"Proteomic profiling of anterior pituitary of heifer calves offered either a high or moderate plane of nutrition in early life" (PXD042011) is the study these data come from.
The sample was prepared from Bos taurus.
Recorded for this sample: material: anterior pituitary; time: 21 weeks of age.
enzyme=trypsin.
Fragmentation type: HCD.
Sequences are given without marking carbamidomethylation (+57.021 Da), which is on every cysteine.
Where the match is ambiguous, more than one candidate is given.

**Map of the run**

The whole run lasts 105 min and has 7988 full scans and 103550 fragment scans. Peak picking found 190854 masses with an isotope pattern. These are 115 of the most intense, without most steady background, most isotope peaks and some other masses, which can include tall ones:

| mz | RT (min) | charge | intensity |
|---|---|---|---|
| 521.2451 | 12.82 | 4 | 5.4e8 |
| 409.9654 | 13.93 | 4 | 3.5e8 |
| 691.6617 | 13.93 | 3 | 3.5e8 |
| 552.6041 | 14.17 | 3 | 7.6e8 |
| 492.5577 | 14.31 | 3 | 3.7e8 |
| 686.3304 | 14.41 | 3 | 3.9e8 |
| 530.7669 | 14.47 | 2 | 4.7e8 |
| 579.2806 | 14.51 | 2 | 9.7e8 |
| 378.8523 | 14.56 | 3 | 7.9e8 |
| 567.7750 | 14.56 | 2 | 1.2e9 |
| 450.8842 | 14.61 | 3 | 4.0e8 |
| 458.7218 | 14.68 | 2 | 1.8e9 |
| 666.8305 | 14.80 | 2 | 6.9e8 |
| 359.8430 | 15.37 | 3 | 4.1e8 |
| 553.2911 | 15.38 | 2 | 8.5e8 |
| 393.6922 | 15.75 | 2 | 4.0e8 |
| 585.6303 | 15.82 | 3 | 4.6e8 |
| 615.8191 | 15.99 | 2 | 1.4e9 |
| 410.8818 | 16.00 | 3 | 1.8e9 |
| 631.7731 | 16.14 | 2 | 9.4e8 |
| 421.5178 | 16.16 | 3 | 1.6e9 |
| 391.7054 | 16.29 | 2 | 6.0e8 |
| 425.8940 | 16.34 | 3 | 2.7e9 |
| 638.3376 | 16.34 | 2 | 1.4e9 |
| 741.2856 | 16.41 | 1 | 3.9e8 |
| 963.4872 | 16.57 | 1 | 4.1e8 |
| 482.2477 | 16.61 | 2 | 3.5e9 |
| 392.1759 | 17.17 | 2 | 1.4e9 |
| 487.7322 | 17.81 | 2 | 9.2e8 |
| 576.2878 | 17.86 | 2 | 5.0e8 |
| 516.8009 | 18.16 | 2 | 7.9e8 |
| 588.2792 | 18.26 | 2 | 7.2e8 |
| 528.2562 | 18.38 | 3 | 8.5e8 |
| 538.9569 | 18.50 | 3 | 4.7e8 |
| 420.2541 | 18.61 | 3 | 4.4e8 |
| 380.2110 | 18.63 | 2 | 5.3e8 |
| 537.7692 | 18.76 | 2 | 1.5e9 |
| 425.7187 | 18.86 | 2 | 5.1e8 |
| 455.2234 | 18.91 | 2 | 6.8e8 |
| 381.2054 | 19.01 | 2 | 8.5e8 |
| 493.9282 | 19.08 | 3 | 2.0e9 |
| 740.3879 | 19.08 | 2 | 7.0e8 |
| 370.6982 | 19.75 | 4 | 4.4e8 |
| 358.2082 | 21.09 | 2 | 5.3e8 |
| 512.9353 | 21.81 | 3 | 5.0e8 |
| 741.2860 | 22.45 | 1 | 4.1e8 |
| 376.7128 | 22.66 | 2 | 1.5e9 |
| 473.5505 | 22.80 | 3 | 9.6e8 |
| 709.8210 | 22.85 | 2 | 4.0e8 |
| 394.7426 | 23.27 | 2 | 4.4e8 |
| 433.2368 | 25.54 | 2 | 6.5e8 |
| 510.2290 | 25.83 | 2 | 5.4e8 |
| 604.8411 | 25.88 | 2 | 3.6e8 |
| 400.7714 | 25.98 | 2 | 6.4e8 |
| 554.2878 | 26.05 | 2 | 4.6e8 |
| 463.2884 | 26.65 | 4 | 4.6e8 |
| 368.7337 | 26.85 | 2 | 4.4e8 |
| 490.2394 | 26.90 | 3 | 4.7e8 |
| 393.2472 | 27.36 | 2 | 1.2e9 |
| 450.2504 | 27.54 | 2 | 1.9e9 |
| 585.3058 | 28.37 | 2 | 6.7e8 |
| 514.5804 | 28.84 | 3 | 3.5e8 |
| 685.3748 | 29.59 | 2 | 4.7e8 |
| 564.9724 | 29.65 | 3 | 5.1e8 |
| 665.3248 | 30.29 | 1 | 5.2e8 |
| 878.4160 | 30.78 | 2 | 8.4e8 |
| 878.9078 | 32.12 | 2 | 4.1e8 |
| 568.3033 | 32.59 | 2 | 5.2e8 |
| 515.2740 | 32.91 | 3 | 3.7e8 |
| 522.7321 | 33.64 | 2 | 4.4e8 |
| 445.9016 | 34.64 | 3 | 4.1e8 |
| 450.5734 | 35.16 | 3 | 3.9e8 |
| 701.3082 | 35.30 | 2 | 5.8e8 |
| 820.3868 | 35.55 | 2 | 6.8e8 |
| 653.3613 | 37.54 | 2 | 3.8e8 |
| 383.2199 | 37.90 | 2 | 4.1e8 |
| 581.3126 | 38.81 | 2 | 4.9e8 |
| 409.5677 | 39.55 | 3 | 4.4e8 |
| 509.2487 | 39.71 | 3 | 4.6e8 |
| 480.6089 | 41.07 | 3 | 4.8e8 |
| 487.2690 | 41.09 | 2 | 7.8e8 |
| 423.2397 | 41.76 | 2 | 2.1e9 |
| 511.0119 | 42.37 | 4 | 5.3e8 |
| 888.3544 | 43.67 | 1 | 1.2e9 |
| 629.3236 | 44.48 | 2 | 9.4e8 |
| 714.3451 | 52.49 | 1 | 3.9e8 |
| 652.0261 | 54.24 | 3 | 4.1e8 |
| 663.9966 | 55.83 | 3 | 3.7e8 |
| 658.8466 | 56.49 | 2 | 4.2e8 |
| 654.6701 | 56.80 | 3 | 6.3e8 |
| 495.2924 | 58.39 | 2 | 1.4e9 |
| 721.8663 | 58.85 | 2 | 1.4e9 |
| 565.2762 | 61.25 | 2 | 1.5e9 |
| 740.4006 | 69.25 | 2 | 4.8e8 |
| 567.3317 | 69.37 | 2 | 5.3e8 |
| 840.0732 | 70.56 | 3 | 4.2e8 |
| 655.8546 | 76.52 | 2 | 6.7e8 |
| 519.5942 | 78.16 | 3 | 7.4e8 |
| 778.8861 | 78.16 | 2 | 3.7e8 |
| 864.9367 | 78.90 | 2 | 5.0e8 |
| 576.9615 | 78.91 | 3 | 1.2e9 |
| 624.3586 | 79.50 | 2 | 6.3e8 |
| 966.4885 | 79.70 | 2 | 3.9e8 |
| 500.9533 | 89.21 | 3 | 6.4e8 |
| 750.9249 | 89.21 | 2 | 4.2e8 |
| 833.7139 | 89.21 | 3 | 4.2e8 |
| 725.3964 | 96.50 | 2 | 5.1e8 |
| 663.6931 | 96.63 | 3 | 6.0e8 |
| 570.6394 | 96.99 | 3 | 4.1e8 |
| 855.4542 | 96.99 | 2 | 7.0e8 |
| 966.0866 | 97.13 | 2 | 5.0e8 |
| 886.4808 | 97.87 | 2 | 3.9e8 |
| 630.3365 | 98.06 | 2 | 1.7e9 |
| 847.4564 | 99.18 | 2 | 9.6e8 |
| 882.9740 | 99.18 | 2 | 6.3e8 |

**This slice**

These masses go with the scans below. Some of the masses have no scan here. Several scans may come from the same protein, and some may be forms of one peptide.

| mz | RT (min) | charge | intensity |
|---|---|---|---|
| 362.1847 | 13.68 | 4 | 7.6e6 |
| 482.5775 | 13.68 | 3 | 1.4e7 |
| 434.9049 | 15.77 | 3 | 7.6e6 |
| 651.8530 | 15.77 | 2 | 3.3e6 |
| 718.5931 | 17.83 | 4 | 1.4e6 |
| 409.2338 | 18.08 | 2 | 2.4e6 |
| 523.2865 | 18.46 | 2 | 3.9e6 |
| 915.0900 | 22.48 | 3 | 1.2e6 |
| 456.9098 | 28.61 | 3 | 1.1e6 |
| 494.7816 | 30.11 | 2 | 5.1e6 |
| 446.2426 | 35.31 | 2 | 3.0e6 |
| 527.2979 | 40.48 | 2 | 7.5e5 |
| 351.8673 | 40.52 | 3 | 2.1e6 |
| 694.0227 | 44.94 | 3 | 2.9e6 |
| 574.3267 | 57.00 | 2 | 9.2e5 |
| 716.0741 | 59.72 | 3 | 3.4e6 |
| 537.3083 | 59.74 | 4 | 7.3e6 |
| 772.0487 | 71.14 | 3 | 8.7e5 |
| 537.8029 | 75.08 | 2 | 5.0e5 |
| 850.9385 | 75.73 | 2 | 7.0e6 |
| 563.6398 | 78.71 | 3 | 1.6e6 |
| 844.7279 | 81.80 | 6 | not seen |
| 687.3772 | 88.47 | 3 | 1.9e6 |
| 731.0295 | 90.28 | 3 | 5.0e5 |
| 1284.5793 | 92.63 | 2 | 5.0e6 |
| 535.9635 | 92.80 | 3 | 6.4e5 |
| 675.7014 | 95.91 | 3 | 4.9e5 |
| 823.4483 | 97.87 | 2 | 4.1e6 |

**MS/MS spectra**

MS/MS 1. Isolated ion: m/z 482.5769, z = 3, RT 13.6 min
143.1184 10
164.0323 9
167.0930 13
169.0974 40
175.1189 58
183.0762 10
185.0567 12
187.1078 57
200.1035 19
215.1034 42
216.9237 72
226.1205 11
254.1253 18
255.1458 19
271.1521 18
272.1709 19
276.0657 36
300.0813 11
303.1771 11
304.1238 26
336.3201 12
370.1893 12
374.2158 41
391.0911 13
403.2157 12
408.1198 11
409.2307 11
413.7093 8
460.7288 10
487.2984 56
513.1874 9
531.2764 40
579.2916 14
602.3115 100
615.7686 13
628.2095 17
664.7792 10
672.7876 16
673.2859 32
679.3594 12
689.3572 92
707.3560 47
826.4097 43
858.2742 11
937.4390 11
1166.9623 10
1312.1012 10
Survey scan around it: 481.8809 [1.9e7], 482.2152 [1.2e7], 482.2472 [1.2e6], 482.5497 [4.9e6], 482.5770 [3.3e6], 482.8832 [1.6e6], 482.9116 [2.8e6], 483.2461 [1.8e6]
Annotated peaks: 175.1189 y1, 272.1709 y2, 403.2157 y3, 531.2764 y4, 602.3115 y5, 370.1893 y6++, 271.1521 b2, 579.2916 b6, 707.3560 b8, 255.1458 y2-NH3, 254.1253 b2-NH3, 689.3572 b8-H2O, 826.4097 b9-H2O, 413.7093 b9-H2O++, 200.1035 int(AQ), 226.1205 int(PGA)
Best hit: NRPGPGAGHAQMPR, high

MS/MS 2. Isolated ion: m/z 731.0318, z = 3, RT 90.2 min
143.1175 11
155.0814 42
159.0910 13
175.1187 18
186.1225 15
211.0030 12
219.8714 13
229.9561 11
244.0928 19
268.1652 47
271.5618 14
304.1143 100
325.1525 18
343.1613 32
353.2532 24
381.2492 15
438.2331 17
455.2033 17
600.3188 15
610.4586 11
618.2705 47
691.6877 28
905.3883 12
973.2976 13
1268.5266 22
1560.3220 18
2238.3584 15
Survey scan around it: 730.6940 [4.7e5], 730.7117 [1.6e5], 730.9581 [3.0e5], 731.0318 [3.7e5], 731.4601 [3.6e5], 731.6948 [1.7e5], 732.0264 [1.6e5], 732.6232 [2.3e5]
Annotated peaks: -
Best hit: unknown

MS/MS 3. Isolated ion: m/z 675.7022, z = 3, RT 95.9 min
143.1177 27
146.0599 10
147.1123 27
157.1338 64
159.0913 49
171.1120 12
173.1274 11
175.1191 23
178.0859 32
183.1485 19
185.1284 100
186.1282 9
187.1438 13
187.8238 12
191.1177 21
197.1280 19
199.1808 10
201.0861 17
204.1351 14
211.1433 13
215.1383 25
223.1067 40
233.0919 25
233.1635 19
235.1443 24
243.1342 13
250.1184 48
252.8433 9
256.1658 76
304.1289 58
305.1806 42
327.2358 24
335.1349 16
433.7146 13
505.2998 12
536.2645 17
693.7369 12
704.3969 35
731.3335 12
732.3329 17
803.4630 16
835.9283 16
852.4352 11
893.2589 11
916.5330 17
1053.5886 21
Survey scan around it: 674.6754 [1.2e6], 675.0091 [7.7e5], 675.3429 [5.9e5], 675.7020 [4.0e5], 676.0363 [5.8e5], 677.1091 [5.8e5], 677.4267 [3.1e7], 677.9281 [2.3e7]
Annotated peaks: 147.1123 y1, 204.1351 y2, 305.1806 y3, 505.2998 y5, 704.3969 y7, 803.4630 y8, 916.5330 y9, 1053.5886 y10, 835.9283 y15++, 185.1284 b2, 256.1658 b3, 852.4352 b16-NH3++, 157.1338 a2, 143.1177 int(AV-CO), 171.1120 int(AV), 159.0913 Imm-W
Best hit: IAAVWSGWTHLVAQTVTGK, high

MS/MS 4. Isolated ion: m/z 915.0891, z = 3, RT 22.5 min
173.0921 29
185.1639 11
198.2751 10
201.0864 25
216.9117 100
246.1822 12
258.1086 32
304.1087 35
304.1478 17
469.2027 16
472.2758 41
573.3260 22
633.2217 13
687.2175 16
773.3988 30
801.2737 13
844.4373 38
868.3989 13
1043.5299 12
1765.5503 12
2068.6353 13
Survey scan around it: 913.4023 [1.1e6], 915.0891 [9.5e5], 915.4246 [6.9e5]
Annotated peaks: 246.1822 y2, 472.2758 y4, 573.3260 y5, 773.3988 y7, 844.4373 y8, 1043.5299 y10, 201.0864 b2, 258.1086 b3, 469.2027 b6-H2O, 173.0921 a2
Best hit: AEGAGTEEEGTPKENEAQAAAETPEVK, fairly high

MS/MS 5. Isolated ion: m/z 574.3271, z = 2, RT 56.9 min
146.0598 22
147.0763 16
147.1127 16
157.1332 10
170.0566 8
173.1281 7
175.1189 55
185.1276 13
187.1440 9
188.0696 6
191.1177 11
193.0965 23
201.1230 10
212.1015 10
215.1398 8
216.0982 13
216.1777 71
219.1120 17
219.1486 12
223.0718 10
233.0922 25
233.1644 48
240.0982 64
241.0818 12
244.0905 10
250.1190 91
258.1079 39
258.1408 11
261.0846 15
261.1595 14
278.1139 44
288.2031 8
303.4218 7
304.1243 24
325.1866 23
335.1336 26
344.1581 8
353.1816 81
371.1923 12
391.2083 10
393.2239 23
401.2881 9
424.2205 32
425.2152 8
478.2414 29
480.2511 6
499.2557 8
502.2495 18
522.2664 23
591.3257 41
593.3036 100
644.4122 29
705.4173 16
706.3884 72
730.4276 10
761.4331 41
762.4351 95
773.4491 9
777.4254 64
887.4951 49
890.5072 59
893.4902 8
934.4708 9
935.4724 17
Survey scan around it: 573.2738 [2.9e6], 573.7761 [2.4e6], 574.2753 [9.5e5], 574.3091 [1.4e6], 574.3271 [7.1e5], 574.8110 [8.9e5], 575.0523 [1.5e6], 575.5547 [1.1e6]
Annotated peaks: 175.1189 y1, 288.2031 y2, 401.2881 y3, 644.4122 y6, 773.4491 y7, 887.4951 y8, 261.1595 b2, 233.1644 a2
Best hit: LFNEATAIIR, fairly high
Looks chimeric with: EQLAIAEFAR/2 at m/z 574.31, with 258.1079 b2, 371.1923 b3, 393.2239 y3, 522.2664 y4, 593.3036 y5, 706.3884 y6, 777.4254 y7, 890.5072 y8

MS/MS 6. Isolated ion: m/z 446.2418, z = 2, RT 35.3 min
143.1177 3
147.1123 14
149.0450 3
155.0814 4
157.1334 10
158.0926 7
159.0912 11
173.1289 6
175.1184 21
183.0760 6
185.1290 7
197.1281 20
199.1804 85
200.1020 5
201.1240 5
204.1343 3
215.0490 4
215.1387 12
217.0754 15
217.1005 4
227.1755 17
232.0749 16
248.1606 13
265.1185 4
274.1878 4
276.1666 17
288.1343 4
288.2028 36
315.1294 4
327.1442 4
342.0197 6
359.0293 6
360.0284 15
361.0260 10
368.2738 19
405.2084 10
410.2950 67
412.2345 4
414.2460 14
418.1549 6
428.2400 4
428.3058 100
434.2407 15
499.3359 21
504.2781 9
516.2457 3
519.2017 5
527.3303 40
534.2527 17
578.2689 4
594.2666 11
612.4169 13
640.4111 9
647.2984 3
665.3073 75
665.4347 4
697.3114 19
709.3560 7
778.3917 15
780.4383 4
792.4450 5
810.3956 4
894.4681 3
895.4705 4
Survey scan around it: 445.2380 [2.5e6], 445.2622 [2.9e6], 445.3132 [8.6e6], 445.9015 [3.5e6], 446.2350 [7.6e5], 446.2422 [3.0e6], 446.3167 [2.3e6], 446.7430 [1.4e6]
Annotated peaks: 147.1123 y1, 248.1606 y2, 434.2407 y3, 594.2666 y4, 665.3073 y5, 778.3917 y6, 227.1755 b2, 647.2984 y5-H2O, 199.1804 a2, 418.1549 int(ACW), 519.2017 int(ACWT), 159.0912 Imm-W
Best hit: LIACWTK, high
Looks chimeric with: RISGLIYEETR/3 at m/z 446.25, with 175.1184 y1, 276.1666 y2, 405.2084 y3, 414.2460 b4, 527.3303 b5, 534.2527 y4, 640.4111 b6, 697.3114 y5, 810.3956 y6

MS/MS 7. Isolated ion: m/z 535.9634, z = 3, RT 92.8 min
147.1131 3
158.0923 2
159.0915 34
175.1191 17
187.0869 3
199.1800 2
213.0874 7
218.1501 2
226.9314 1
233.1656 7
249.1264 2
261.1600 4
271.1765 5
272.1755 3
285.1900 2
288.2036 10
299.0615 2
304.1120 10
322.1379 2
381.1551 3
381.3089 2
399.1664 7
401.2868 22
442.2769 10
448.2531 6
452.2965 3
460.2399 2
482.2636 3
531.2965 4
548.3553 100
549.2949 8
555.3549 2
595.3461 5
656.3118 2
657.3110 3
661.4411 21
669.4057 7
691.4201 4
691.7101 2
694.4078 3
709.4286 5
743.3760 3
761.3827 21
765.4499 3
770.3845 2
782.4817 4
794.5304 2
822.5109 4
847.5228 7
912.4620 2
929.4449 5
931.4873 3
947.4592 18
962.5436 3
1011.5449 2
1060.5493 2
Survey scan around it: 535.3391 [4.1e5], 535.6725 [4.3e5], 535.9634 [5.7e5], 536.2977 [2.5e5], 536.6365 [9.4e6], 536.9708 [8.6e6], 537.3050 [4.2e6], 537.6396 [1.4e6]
Annotated peaks: 147.1131 y1, 218.1501 y2, 482.2636 y4, 595.3461 y5, 694.4078 y6, 765.4499 y7, 657.3110 b5, 770.3845 b6, 912.4620 b8, 1011.5449 b9, 159.0915 Imm-W
Best hit: NWREALAAVLTYAK, fairly high
Looks chimeric with: KVGYTPDWIFLLR/3 at m/z 536.64, with 175.1191 y1, 285.1900 b3, 288.2036 y2, 401.2868 y3, 448.2531 b4, 548.3553 y4, 661.4411 y5, 761.3827 b7, 847.5228 y6, 947.4592 b8, 962.5436 y7, 1060.5493 b9

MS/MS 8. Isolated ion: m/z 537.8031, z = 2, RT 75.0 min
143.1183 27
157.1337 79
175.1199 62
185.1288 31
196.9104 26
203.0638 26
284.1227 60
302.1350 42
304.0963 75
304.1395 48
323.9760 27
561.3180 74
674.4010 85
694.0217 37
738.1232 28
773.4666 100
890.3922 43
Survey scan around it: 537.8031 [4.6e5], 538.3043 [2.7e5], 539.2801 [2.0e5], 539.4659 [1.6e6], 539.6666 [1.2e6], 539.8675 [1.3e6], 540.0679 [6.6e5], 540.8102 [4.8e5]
Annotated peaks: 175.1199 y1, 561.3180 y4, 674.4010 y5, 773.4666 y6, 203.0638 b2, 302.1350 b3, 284.1227 b3-H2O
Best hit: DSVVLCLLR, high

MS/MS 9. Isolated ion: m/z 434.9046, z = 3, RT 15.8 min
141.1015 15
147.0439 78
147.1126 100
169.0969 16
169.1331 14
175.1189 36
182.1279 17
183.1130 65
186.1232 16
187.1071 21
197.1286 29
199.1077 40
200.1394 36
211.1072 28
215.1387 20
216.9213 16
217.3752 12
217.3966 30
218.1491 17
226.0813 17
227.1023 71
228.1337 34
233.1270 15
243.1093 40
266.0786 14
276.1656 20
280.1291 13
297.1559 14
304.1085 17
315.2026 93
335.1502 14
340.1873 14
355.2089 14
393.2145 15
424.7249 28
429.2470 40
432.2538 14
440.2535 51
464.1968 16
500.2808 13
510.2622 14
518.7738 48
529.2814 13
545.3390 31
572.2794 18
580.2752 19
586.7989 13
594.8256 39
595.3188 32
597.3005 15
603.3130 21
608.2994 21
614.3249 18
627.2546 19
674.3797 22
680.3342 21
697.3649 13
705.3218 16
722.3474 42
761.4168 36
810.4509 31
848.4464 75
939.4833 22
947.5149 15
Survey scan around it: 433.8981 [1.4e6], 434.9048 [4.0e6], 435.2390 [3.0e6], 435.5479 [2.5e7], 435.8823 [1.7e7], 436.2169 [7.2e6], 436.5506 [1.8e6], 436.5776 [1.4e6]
Annotated peaks: 147.1126 y1, 432.2538 y3, 545.3390 y4, 674.3797 y5, 761.4168 y6, 848.4464 y7, 424.7249 y7++, 947.5149 y8, 595.3188 y10++, 228.1337 b2, 529.2814 y9-H2O++, 586.7989 y10-NH3++, 211.1072 b2-NH3, 200.1394 a2
Best hit: LNQVSSEIREK, high

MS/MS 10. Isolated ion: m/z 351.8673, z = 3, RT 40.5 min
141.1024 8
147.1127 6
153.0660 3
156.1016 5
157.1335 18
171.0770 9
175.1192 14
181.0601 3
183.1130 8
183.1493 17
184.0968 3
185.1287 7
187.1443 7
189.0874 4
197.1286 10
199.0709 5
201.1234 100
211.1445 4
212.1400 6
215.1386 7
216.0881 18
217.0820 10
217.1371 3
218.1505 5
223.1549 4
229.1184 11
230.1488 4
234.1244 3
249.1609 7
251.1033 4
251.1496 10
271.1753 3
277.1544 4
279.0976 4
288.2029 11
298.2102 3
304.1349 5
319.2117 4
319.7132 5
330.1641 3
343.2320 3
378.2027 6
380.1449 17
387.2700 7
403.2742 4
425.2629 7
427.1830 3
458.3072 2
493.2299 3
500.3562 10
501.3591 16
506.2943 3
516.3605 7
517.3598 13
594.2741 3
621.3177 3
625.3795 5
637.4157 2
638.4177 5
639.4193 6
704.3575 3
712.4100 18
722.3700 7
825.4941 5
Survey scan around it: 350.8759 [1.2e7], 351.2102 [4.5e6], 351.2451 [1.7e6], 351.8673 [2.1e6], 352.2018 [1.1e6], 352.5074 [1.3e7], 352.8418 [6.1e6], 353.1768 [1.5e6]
Annotated peaks: 175.1192 y1, 288.2029 y2, 425.2629 y3, 625.3795 y5, 712.4100 y6, 825.4941 y7, 271.1753 y2-NH3
Best hit: MPLSSIHLR, fairly high

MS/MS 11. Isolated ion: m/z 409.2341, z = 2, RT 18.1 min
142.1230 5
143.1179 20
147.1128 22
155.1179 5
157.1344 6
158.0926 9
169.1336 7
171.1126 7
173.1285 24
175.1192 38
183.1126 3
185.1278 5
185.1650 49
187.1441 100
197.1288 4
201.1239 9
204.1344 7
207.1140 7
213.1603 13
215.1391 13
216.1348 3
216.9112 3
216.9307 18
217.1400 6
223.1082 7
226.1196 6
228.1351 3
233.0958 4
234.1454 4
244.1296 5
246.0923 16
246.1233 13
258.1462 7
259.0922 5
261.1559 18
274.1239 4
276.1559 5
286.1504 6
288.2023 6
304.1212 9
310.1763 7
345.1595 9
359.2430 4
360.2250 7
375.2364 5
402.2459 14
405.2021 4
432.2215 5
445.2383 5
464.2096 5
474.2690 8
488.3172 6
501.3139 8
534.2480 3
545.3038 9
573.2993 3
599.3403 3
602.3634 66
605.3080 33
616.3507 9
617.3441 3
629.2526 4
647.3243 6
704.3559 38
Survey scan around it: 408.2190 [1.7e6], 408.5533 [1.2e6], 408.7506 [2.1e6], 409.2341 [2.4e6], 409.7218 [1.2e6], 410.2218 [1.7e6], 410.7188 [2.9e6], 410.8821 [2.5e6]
Annotated peaks: 147.1128 y1, 261.1559 y2, 360.2250 y3, 474.2690 y4, 605.3080 y5, 213.1603 b2, 244.1296 y2-NH3, 185.1650 a2, 345.1595 int(VMN)
Best hit: IVMNVNK, high

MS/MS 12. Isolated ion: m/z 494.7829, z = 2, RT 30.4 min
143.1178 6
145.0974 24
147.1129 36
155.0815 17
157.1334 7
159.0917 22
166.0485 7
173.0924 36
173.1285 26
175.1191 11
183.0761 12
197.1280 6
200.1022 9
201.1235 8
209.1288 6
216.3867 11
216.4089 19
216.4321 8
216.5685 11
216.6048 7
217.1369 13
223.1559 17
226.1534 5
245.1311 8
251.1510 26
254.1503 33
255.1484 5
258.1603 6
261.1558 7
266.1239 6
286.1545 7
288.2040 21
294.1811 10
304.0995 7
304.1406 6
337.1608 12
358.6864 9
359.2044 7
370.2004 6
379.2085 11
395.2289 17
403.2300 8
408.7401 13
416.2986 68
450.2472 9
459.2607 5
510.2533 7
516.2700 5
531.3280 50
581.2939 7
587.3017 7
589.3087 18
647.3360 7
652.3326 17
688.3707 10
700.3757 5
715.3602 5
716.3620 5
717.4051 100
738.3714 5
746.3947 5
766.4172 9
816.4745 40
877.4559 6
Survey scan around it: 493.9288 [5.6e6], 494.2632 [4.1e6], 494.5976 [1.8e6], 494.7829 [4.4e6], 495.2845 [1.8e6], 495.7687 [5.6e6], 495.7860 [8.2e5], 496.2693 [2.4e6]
Annotated peaks: 147.1129 y1, 416.2986 y3, 531.3280 y4, 717.4051 y5, 359.2044 y5++, 816.4745 y6, 408.7401 y6++, 459.2607 y7++, 173.0924 b2, 700.3757 y5-NH3, 155.0815 b2-H2O, 254.1503 b3-H2O, 145.0974 a2, 173.1285 int(TV-CO), 201.1235 int(TV), 258.1603 int(VW-CO), 286.1545 int(VW), 159.0917 Imm-W
Best hit: ATVWDLRK, high
Looks chimeric with: AQHLHQLAADTFK/3 at m/z 493.93, with 200.1022 b2, 294.1811 y2, 337.1608 b3, 395.2289 y3, 450.2472 b4, 510.2533 y4, 581.2939 y5, 587.3017 b5, 652.3326 y6, 715.3602 b6

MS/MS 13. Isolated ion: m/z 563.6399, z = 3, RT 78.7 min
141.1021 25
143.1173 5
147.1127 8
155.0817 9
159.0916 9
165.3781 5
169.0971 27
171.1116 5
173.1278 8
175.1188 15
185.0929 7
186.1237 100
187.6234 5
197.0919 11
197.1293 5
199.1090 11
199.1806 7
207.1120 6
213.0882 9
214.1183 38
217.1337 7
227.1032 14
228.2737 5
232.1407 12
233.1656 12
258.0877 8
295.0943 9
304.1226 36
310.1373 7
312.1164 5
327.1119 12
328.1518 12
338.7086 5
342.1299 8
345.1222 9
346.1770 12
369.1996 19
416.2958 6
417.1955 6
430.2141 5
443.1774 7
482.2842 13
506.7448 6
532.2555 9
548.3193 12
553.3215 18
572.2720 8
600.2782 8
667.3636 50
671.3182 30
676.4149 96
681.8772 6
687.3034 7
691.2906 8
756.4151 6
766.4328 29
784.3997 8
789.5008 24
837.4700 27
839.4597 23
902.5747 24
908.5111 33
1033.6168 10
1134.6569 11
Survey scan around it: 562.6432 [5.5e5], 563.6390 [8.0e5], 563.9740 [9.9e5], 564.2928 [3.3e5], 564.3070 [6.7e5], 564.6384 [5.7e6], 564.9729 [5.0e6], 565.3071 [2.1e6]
Annotated peaks: 147.1127 y1, 416.2958 y3, 676.4149 y5, 338.7086 y5++, 789.5008 y6, 902.5747 y7, 1033.6168 y8, 1134.6569 y9, 214.1183 b2, 197.0919 b2-NH3, 312.1164 b3-NH3, 186.1237 a2, 342.1299 int(DPE), 346.1770 int(TML), 443.1774 int(DPET), 572.2720 int(PETML)
Best hit: NVDPETMLLPYLRK, high
Looks chimeric with: CPSIAAAIAAVNALHGR/3 at m/z 564.64, with 175.1188 y1, 232.1407 y2, 258.0877 b2, 345.1222 b3, 369.1996 y3, 482.2842 y4, 553.3215 y5, 600.2782 b6, 667.3636 y6, 671.3182 b7, 766.4328 y7, 784.3997 b8, 837.4700 y8

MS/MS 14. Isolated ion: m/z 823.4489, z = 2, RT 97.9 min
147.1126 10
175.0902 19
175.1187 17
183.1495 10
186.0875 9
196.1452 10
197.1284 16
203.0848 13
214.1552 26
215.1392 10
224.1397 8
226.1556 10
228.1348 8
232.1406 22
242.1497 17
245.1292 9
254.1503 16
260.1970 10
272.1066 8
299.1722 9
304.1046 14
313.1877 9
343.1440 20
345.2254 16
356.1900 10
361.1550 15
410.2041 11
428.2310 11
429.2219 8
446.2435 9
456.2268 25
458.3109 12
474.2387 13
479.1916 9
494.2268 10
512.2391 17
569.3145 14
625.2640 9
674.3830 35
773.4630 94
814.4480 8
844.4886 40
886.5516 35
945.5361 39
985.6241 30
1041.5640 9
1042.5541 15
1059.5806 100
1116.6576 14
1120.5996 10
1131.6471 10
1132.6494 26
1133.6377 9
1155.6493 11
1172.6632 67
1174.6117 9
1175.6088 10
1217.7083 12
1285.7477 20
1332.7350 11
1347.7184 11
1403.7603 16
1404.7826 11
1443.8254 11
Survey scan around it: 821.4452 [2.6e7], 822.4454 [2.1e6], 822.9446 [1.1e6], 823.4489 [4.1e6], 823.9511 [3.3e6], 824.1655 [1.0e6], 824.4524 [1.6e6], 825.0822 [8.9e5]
Annotated peaks: 175.1187 y1, 232.1406 y2, 345.2254 y3, 458.3109 y4, 674.3830 y6, 844.4886 y8, 945.5361 y9, 1059.5806 y10, 1172.6632 y11, 1285.7477 y12, 1443.8254 y14, 203.0848 b2, 361.1550 b4, 474.2387 b5, 1041.5640 y10-H2O, 1042.5541 y10-NH3, 343.1440 b4-H2O, 456.2268 b5-H2O, 569.3145 b6-H2O, 175.0902 a2, 446.2435 a5, 814.4480 p-H2O++, 197.1284 int(TL-H2O), 215.1392 int(TL), 228.1348 int(LN)
Best hit: AMGTLLNTAVSEIIGR, high

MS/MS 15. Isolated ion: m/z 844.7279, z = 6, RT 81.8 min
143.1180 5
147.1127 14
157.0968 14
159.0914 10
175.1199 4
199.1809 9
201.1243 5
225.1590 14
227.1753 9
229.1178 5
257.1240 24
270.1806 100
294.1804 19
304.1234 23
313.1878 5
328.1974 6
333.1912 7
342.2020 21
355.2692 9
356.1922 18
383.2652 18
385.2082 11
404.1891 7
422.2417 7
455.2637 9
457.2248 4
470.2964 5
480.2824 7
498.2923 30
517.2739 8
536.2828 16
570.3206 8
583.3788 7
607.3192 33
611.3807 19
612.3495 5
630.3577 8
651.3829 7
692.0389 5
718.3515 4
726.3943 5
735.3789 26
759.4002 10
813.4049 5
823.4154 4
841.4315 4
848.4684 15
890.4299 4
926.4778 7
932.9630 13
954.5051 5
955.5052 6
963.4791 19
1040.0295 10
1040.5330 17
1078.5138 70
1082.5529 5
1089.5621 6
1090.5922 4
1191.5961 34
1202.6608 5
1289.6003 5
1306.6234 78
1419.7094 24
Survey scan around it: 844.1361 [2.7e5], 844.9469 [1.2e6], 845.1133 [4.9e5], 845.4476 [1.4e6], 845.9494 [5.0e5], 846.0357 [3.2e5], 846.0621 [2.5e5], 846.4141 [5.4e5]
Annotated peaks: -
Best hit: not identified
Some peaks fit a peptide that may have been co-isolated: GVLLDIDDLQANQFK/2 at m/z 844.95, with 147.1127 y1, 157.0968 b2, 270.1806 b3, 294.1804 y2, 383.2652 b4, 422.2417 y3, 498.2923 b5, 536.2828 y4, 607.3192 y5, 611.3807 b6, 735.3789 y6, 841.4315 b8, 848.4684 y7, 1078.5138 y9, 1191.5961 y10, 1306.6234 y11, 1419.7094 y12

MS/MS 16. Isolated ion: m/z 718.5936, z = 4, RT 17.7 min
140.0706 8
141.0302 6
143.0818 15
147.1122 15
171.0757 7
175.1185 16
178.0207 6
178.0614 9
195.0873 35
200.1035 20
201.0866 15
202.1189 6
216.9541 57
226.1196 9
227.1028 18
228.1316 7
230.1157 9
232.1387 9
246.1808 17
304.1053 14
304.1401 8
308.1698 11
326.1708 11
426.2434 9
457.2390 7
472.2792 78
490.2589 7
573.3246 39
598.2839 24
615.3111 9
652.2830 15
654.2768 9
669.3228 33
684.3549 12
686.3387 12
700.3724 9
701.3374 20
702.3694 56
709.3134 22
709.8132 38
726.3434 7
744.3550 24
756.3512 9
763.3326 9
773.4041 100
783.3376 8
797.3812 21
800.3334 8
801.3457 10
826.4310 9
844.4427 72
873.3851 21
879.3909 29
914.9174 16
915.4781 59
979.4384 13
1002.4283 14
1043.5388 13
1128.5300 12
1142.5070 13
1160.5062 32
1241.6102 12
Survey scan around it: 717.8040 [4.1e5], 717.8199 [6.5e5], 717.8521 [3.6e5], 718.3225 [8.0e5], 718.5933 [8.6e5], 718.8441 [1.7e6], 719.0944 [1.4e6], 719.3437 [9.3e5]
Relative to scan 4, this peptide measures about 128.10 Da heavier. Recurring here: scan 4's y2, y4, y5, y7, y8 and y10.
Annotated peaks: 147.1122 y1, 246.1808 y2, 472.2792 y4, 573.3246 y5, 702.3694 y6, 773.4041 y7, 844.4427 y8, 915.4781 y9, 1043.5388 y10, 457.2390 b5, 615.3111 b7, 744.3550 b8, 873.3851 b9, 1002.4283 b10, 1160.5062 b12, 879.3909 b17++, 914.9174 b18++, 228.1316 y4-NH3++, 684.3549 y6-H2O, 826.4310 y8-H2O, 598.2839 b7-NH3, 726.3434 b8-H2O, 1142.5070 b12-H2O, 143.0818 int(AA), 200.1035 int(AQ), 201.0866 int(AE), 227.1028 int(PE), 230.1157 int(AGT), 326.1708 int(PEV), 669.3228 int(PKENEA)
Best hit: KAEGAGTEEEGTPKENEAQAAAETPEVK, high

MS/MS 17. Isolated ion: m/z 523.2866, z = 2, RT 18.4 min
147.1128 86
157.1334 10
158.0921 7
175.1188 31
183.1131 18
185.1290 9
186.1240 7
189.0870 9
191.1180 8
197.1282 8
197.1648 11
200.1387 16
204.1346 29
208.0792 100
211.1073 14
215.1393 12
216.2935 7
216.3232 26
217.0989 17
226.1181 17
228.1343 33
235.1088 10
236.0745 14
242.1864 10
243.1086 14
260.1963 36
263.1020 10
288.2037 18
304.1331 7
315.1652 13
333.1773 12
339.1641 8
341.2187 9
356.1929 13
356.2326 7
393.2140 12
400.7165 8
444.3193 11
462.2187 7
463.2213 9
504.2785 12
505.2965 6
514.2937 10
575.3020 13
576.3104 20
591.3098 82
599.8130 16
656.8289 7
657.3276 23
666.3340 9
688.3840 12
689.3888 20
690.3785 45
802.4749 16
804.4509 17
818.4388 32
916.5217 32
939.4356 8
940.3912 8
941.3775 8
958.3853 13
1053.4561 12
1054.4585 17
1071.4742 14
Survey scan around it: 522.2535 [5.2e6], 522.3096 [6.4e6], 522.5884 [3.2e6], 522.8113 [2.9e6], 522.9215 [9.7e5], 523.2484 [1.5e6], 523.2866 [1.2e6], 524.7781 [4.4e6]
Compared with scan 9, this peptide measures about 257.13 Da lighter. The peaks in common include that scan's b2. Shifted by that mass: that scan's y3 to 175.1188 (y1 here), y4 to 288.2037 (y2 here), y6 to 504.2785 (y4 here), y7 to 591.3098 (y5 here), y8 to 690.3785 (y6 here).
Annotated peaks: 175.1188 y1, 288.2037 y2, 504.2785 y4, 591.3098 y5, 690.3785 y6, 818.4388 y7, 228.1343 b2, 356.1929 b3, 158.0921 y1-NH3, 400.7165 y7-H2O++, 211.1073 b2-NH3, 339.1641 b3-NH3, 200.1387 a2, 315.1652 int(QVS)
Best hit: LNQVSSEIR, high
Looks chimeric with: KNIILEEGK/2 at m/z 522.31, with 147.1128 y1, 204.1346 y2, 333.1773 y3, 462.2187 y4, 575.3020 y5, 688.3840 y6

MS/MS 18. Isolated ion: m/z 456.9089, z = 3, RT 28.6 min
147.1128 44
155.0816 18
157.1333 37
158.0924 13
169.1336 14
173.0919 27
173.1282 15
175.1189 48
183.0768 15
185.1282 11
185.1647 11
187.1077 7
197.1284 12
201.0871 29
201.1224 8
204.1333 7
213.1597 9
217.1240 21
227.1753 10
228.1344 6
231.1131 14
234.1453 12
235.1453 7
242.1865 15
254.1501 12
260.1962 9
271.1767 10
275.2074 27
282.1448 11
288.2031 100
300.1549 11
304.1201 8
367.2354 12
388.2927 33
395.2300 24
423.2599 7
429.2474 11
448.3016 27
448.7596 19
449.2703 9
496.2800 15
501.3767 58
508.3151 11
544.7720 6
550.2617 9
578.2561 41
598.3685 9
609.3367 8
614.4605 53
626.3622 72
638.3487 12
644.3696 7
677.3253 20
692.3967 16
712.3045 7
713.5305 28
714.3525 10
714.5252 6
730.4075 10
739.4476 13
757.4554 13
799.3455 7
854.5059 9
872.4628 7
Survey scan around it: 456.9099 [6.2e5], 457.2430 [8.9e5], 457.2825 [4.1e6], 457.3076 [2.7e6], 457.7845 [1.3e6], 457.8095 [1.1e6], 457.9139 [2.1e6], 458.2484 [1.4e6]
Annotated peaks: 147.1128 y1, 234.1453 y2, 496.2800 y4, 692.3967 y6, 578.2561 b4, 677.3253 b5, 550.2617 a4
Best hit: YREEVPVYVSK, fairly high

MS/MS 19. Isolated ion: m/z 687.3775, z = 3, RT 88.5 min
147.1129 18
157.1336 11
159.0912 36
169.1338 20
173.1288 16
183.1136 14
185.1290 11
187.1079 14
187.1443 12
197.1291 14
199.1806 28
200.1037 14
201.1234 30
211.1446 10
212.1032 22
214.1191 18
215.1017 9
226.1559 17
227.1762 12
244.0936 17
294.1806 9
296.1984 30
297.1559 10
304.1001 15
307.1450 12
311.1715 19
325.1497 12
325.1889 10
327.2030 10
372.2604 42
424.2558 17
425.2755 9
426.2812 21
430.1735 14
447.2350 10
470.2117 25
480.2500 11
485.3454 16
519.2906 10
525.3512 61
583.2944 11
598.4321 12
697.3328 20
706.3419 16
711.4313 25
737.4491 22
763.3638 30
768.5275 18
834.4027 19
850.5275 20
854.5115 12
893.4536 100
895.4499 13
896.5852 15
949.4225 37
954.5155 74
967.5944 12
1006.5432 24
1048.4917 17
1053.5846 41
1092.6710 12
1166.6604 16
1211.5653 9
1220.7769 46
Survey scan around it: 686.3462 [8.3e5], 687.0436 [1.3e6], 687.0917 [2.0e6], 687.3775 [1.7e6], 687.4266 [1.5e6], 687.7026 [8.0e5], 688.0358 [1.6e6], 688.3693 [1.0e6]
Annotated peaks: 147.1129 y1, 307.1450 y2, 470.2117 y3, 583.2944 y4, 697.3328 y5, 893.4536 y7, 447.2350 y7++, 1006.5432 y8, 426.2812 b4, 525.3512 b5, 711.4313 b6, 954.5155 b8, 1053.5846 b9, 1166.6604 b10, 311.1715 int(PVN), 327.2030 int(VNI), 424.2558 int(LPVN), 430.1735 int(WQD), 159.0912 Imm-W
Best hit: RLGVVWQDVLPVNIYCK picked at isotope +1, high

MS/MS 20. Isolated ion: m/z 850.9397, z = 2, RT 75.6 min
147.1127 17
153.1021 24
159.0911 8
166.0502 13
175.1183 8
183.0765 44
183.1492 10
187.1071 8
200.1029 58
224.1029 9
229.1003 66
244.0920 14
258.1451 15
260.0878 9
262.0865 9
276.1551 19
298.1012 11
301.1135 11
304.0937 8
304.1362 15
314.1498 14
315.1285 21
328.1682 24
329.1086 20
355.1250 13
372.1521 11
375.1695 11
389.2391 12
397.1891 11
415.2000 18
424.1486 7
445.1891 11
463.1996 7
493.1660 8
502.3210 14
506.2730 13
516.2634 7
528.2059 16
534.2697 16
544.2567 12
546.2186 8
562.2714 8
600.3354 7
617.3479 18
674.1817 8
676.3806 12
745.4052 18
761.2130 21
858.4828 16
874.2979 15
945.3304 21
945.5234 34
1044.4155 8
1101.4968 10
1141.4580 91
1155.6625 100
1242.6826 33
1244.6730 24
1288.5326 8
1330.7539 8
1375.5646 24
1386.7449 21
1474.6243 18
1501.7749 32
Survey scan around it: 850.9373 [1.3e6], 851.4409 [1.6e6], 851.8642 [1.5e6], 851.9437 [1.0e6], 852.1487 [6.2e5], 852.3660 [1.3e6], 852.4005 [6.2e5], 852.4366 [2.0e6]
Annotated peaks: 147.1127 y1, 276.1551 y2, 389.2391 y3, 502.3210 y4, 617.3479 y5, 745.4052 y6, 858.4828 y7, 945.5234 y8, 1155.6625 y10, 1242.6826 y11, 1386.7449 y13, 1501.7749 y14, 200.1029 b2, 315.1285 b3, 372.1521 b4, 546.2186 b6, 258.1451 y2-H2O, 183.0765 b2-NH3, 298.1012 b3-NH3, 355.1250 b4-NH3, 528.2059 b6-H2O, 244.0920 int(QD), 260.0878 int(DGS), 301.1135 int(QDG)
Best hit: AQDGSSPLSLQDLIEK, high

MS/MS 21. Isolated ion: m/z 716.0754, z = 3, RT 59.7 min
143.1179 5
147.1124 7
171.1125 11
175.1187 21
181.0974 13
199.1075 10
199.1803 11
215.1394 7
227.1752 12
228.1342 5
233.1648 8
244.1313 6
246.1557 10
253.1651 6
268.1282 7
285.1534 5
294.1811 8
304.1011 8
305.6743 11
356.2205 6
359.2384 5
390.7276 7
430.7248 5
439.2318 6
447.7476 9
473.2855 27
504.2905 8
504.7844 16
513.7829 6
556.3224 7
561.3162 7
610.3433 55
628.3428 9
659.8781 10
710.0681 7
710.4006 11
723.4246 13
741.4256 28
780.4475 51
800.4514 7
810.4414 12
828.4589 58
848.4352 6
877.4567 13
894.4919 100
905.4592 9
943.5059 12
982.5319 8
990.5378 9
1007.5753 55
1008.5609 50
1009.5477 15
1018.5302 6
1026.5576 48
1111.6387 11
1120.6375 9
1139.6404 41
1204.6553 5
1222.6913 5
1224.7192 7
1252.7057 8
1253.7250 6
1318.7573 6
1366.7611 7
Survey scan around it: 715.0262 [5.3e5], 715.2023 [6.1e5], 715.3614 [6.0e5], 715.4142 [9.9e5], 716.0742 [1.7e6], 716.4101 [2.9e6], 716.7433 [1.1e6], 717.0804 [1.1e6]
Annotated peaks: 175.1187 y1, 246.1557 y2, 359.2384 y3, 473.2855 y4, 610.3433 y5, 305.6743 y5++, 723.4246 y6, 780.4475 y7, 390.7276 y7++, 894.4919 y8, 447.7476 y8++, 1007.5753 y9, 504.2905 y9++, 1318.7573 y12, 659.8781 y12++, 628.3428 b5, 741.4256 b6, 828.4589 b7, 1026.5576 b9, 513.7829 b9++, 1139.6404 b10, 1366.7611 b12, 877.4567 y8-NH3, 439.2318 y8-NH3++, 990.5378 y9-NH3, 253.1651 b2-NH3, 810.4414 b7-H2O, 561.3162 b10-H2O++, 1111.6387 a10, 710.0681 p-H2O+++, 710.4006 p-NH3+++, 143.1179 int(GL-CO), 171.1125 int(GL), 181.0974 int(PT-H2O), 199.1075 int(PT), 199.1803 int(II-CO), 215.1394 int(TL), 227.1752 int(II), 228.1342 int(IN), 285.1534 int(ING)
Best hit: LREQTLSPTIINGLHNIAR, high

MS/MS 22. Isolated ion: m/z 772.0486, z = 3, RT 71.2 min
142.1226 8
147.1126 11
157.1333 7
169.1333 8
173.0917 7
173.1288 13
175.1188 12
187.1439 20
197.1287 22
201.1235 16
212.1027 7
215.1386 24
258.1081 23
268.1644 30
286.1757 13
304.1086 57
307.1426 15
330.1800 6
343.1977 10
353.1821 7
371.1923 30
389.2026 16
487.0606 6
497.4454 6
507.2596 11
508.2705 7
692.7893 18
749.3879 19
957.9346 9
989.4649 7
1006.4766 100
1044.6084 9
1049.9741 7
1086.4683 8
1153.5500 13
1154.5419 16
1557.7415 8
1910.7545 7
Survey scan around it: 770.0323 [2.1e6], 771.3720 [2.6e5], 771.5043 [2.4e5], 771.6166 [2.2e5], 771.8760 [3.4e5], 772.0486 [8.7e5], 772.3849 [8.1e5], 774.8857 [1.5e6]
Annotated peaks: 147.1126 y1, 307.1426 y2, 507.2596 y4, 957.9346 y16++, 215.1386 b2, 286.1757 b3, 197.1287 b2-H2O, 268.1644 b3-H2O, 187.1439 a2
Best hit: ITALEDISTEDADRLYSLCK picked at isotope +1, fairly high

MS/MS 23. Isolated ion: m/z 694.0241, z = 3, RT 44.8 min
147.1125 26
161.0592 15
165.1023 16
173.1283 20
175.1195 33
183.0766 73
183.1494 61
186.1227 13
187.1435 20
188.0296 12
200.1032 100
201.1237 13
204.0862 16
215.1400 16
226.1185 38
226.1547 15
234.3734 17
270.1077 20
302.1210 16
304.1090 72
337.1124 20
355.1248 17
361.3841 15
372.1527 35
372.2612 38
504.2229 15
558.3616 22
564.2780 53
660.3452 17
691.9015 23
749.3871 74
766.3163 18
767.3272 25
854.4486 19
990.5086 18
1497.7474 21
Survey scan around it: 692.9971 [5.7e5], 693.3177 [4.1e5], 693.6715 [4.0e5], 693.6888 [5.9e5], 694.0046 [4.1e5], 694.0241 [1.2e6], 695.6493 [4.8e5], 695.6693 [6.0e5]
Annotated peaks: 175.1195 y1, 564.2780 y4, 1497.7474 y13, 749.3871 y13++, 854.4486 y15++, 200.1032 b2, 372.1527 b4, 660.3452 y5-NH3, 183.0766 b2-NH3, 355.1248 b4-NH3, 226.1185 int(PQ), 226.1547 int(PK), 270.1077 int(GDP)
Best hit: AQGDPIPGPQESPKIPYER picked at isotope +1, fairly high

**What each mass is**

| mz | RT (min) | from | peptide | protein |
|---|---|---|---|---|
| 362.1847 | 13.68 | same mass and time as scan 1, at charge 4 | NRPGPGAGHAQMPR | SEC31A |
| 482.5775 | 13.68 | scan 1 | NRPGPGAGHAQMPR | SEC31A |
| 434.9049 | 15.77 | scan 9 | LNQVSSEIREK | HSD17B12 |
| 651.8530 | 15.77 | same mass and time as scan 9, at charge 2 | LNQVSSEIREK | HSD17B12 |
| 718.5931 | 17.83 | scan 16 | KAEGAGTEEEGTPKENEAQAAAETPEVK | BASP1 |
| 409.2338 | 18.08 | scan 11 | IVMNVNK | HSD17B12 |
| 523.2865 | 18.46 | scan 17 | LNQVSSEIR | HSD17B12 |
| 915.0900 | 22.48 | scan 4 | AEGAGTEEEGTPKENEAQAAAETPEVK | BASP1 |
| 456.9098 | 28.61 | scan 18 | YREEVPVYVSK | ZW10 |
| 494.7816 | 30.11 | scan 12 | ATVWDLRK | SEC31A |
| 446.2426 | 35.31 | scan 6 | LIACWTK | SEC31A |
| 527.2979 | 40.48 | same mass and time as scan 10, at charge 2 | MPLSSIHLR | AOX1 |
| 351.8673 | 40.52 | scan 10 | MPLSSIHLR | AOX1 |
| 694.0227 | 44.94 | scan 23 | AQGDPIPGPQESPKIPYER picked at isotope +1 | SEC31A |
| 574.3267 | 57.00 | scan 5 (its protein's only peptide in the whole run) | LFNEATAIIR | Protein C19orf12 homolog (Q08DM5) (rests on one peptide) |
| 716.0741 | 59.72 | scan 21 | LREQTLSPTIINGLHNIAR | SEC31A |
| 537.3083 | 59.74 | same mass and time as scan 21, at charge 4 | LREQTLSPTIINGLHNIAR | SEC31A |
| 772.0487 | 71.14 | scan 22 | ITALEDISTEDADRLYSLCK picked at isotope +1 | ZW10 |
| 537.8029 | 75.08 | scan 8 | DSVVLCLLR | ZW10 |
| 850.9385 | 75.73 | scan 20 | AQDGSSPLSLQDLIEK | SEC31A |
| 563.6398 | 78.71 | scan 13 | NVDPETMLLPYLRK | AOX1 |
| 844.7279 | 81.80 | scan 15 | no label | - |
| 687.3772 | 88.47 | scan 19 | RLGVVWQDVLPVNIYCK picked at isotope +1 | ZW10 |
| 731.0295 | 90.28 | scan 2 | no label | - |
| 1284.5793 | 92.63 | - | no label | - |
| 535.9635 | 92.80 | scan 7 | NWREALAAVLTYAK | SEC31A |
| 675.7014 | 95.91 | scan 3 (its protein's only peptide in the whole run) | IAAVWSGWTHLVAQTVTGK | SERGEF (rests on one peptide) |
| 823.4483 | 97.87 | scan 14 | AMGTLLNTAVSEIIGR | ZW10 |

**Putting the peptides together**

- Scans 1, 6, 7, 12, 20, 21 and 23: 7 peptides of Protein transport protein Sec31A (SEC31A, A0AAA9SZZ0). These scans cover residues 193-200, 648-661, 701-723, 789-807, 813-826 and 1190-1208 of its 1253 residues.
- Scans 4 and 16: 2 peptides of Brain acid soluble protein 1 (BASP1, P80724). These scans cover residues 25-52 of its 227 residues.
- Scans 8, 14, 18, 19 and 22: 5 peptides of Centromere/kinetochore protein zw10 homolog (ZW10, A0AAF6DLP6). These scans cover residues 102-110, 641-693 and 715-725 of its 785 residues.
- Scans 9, 11 and 17: 3 peptides of Very-long-chain 3-oxoacyl-CoA reductase (HSD17B12, F6RBM0). These scans cover residues 145-155 and 351-357 of its 370 residues.
- Scans 10 and 13: 2 peptides of Aldehyde oxidase 1 (AOX1, P48034). These scans cover residues 20-33 and 1066-1074 of its 1339 residues.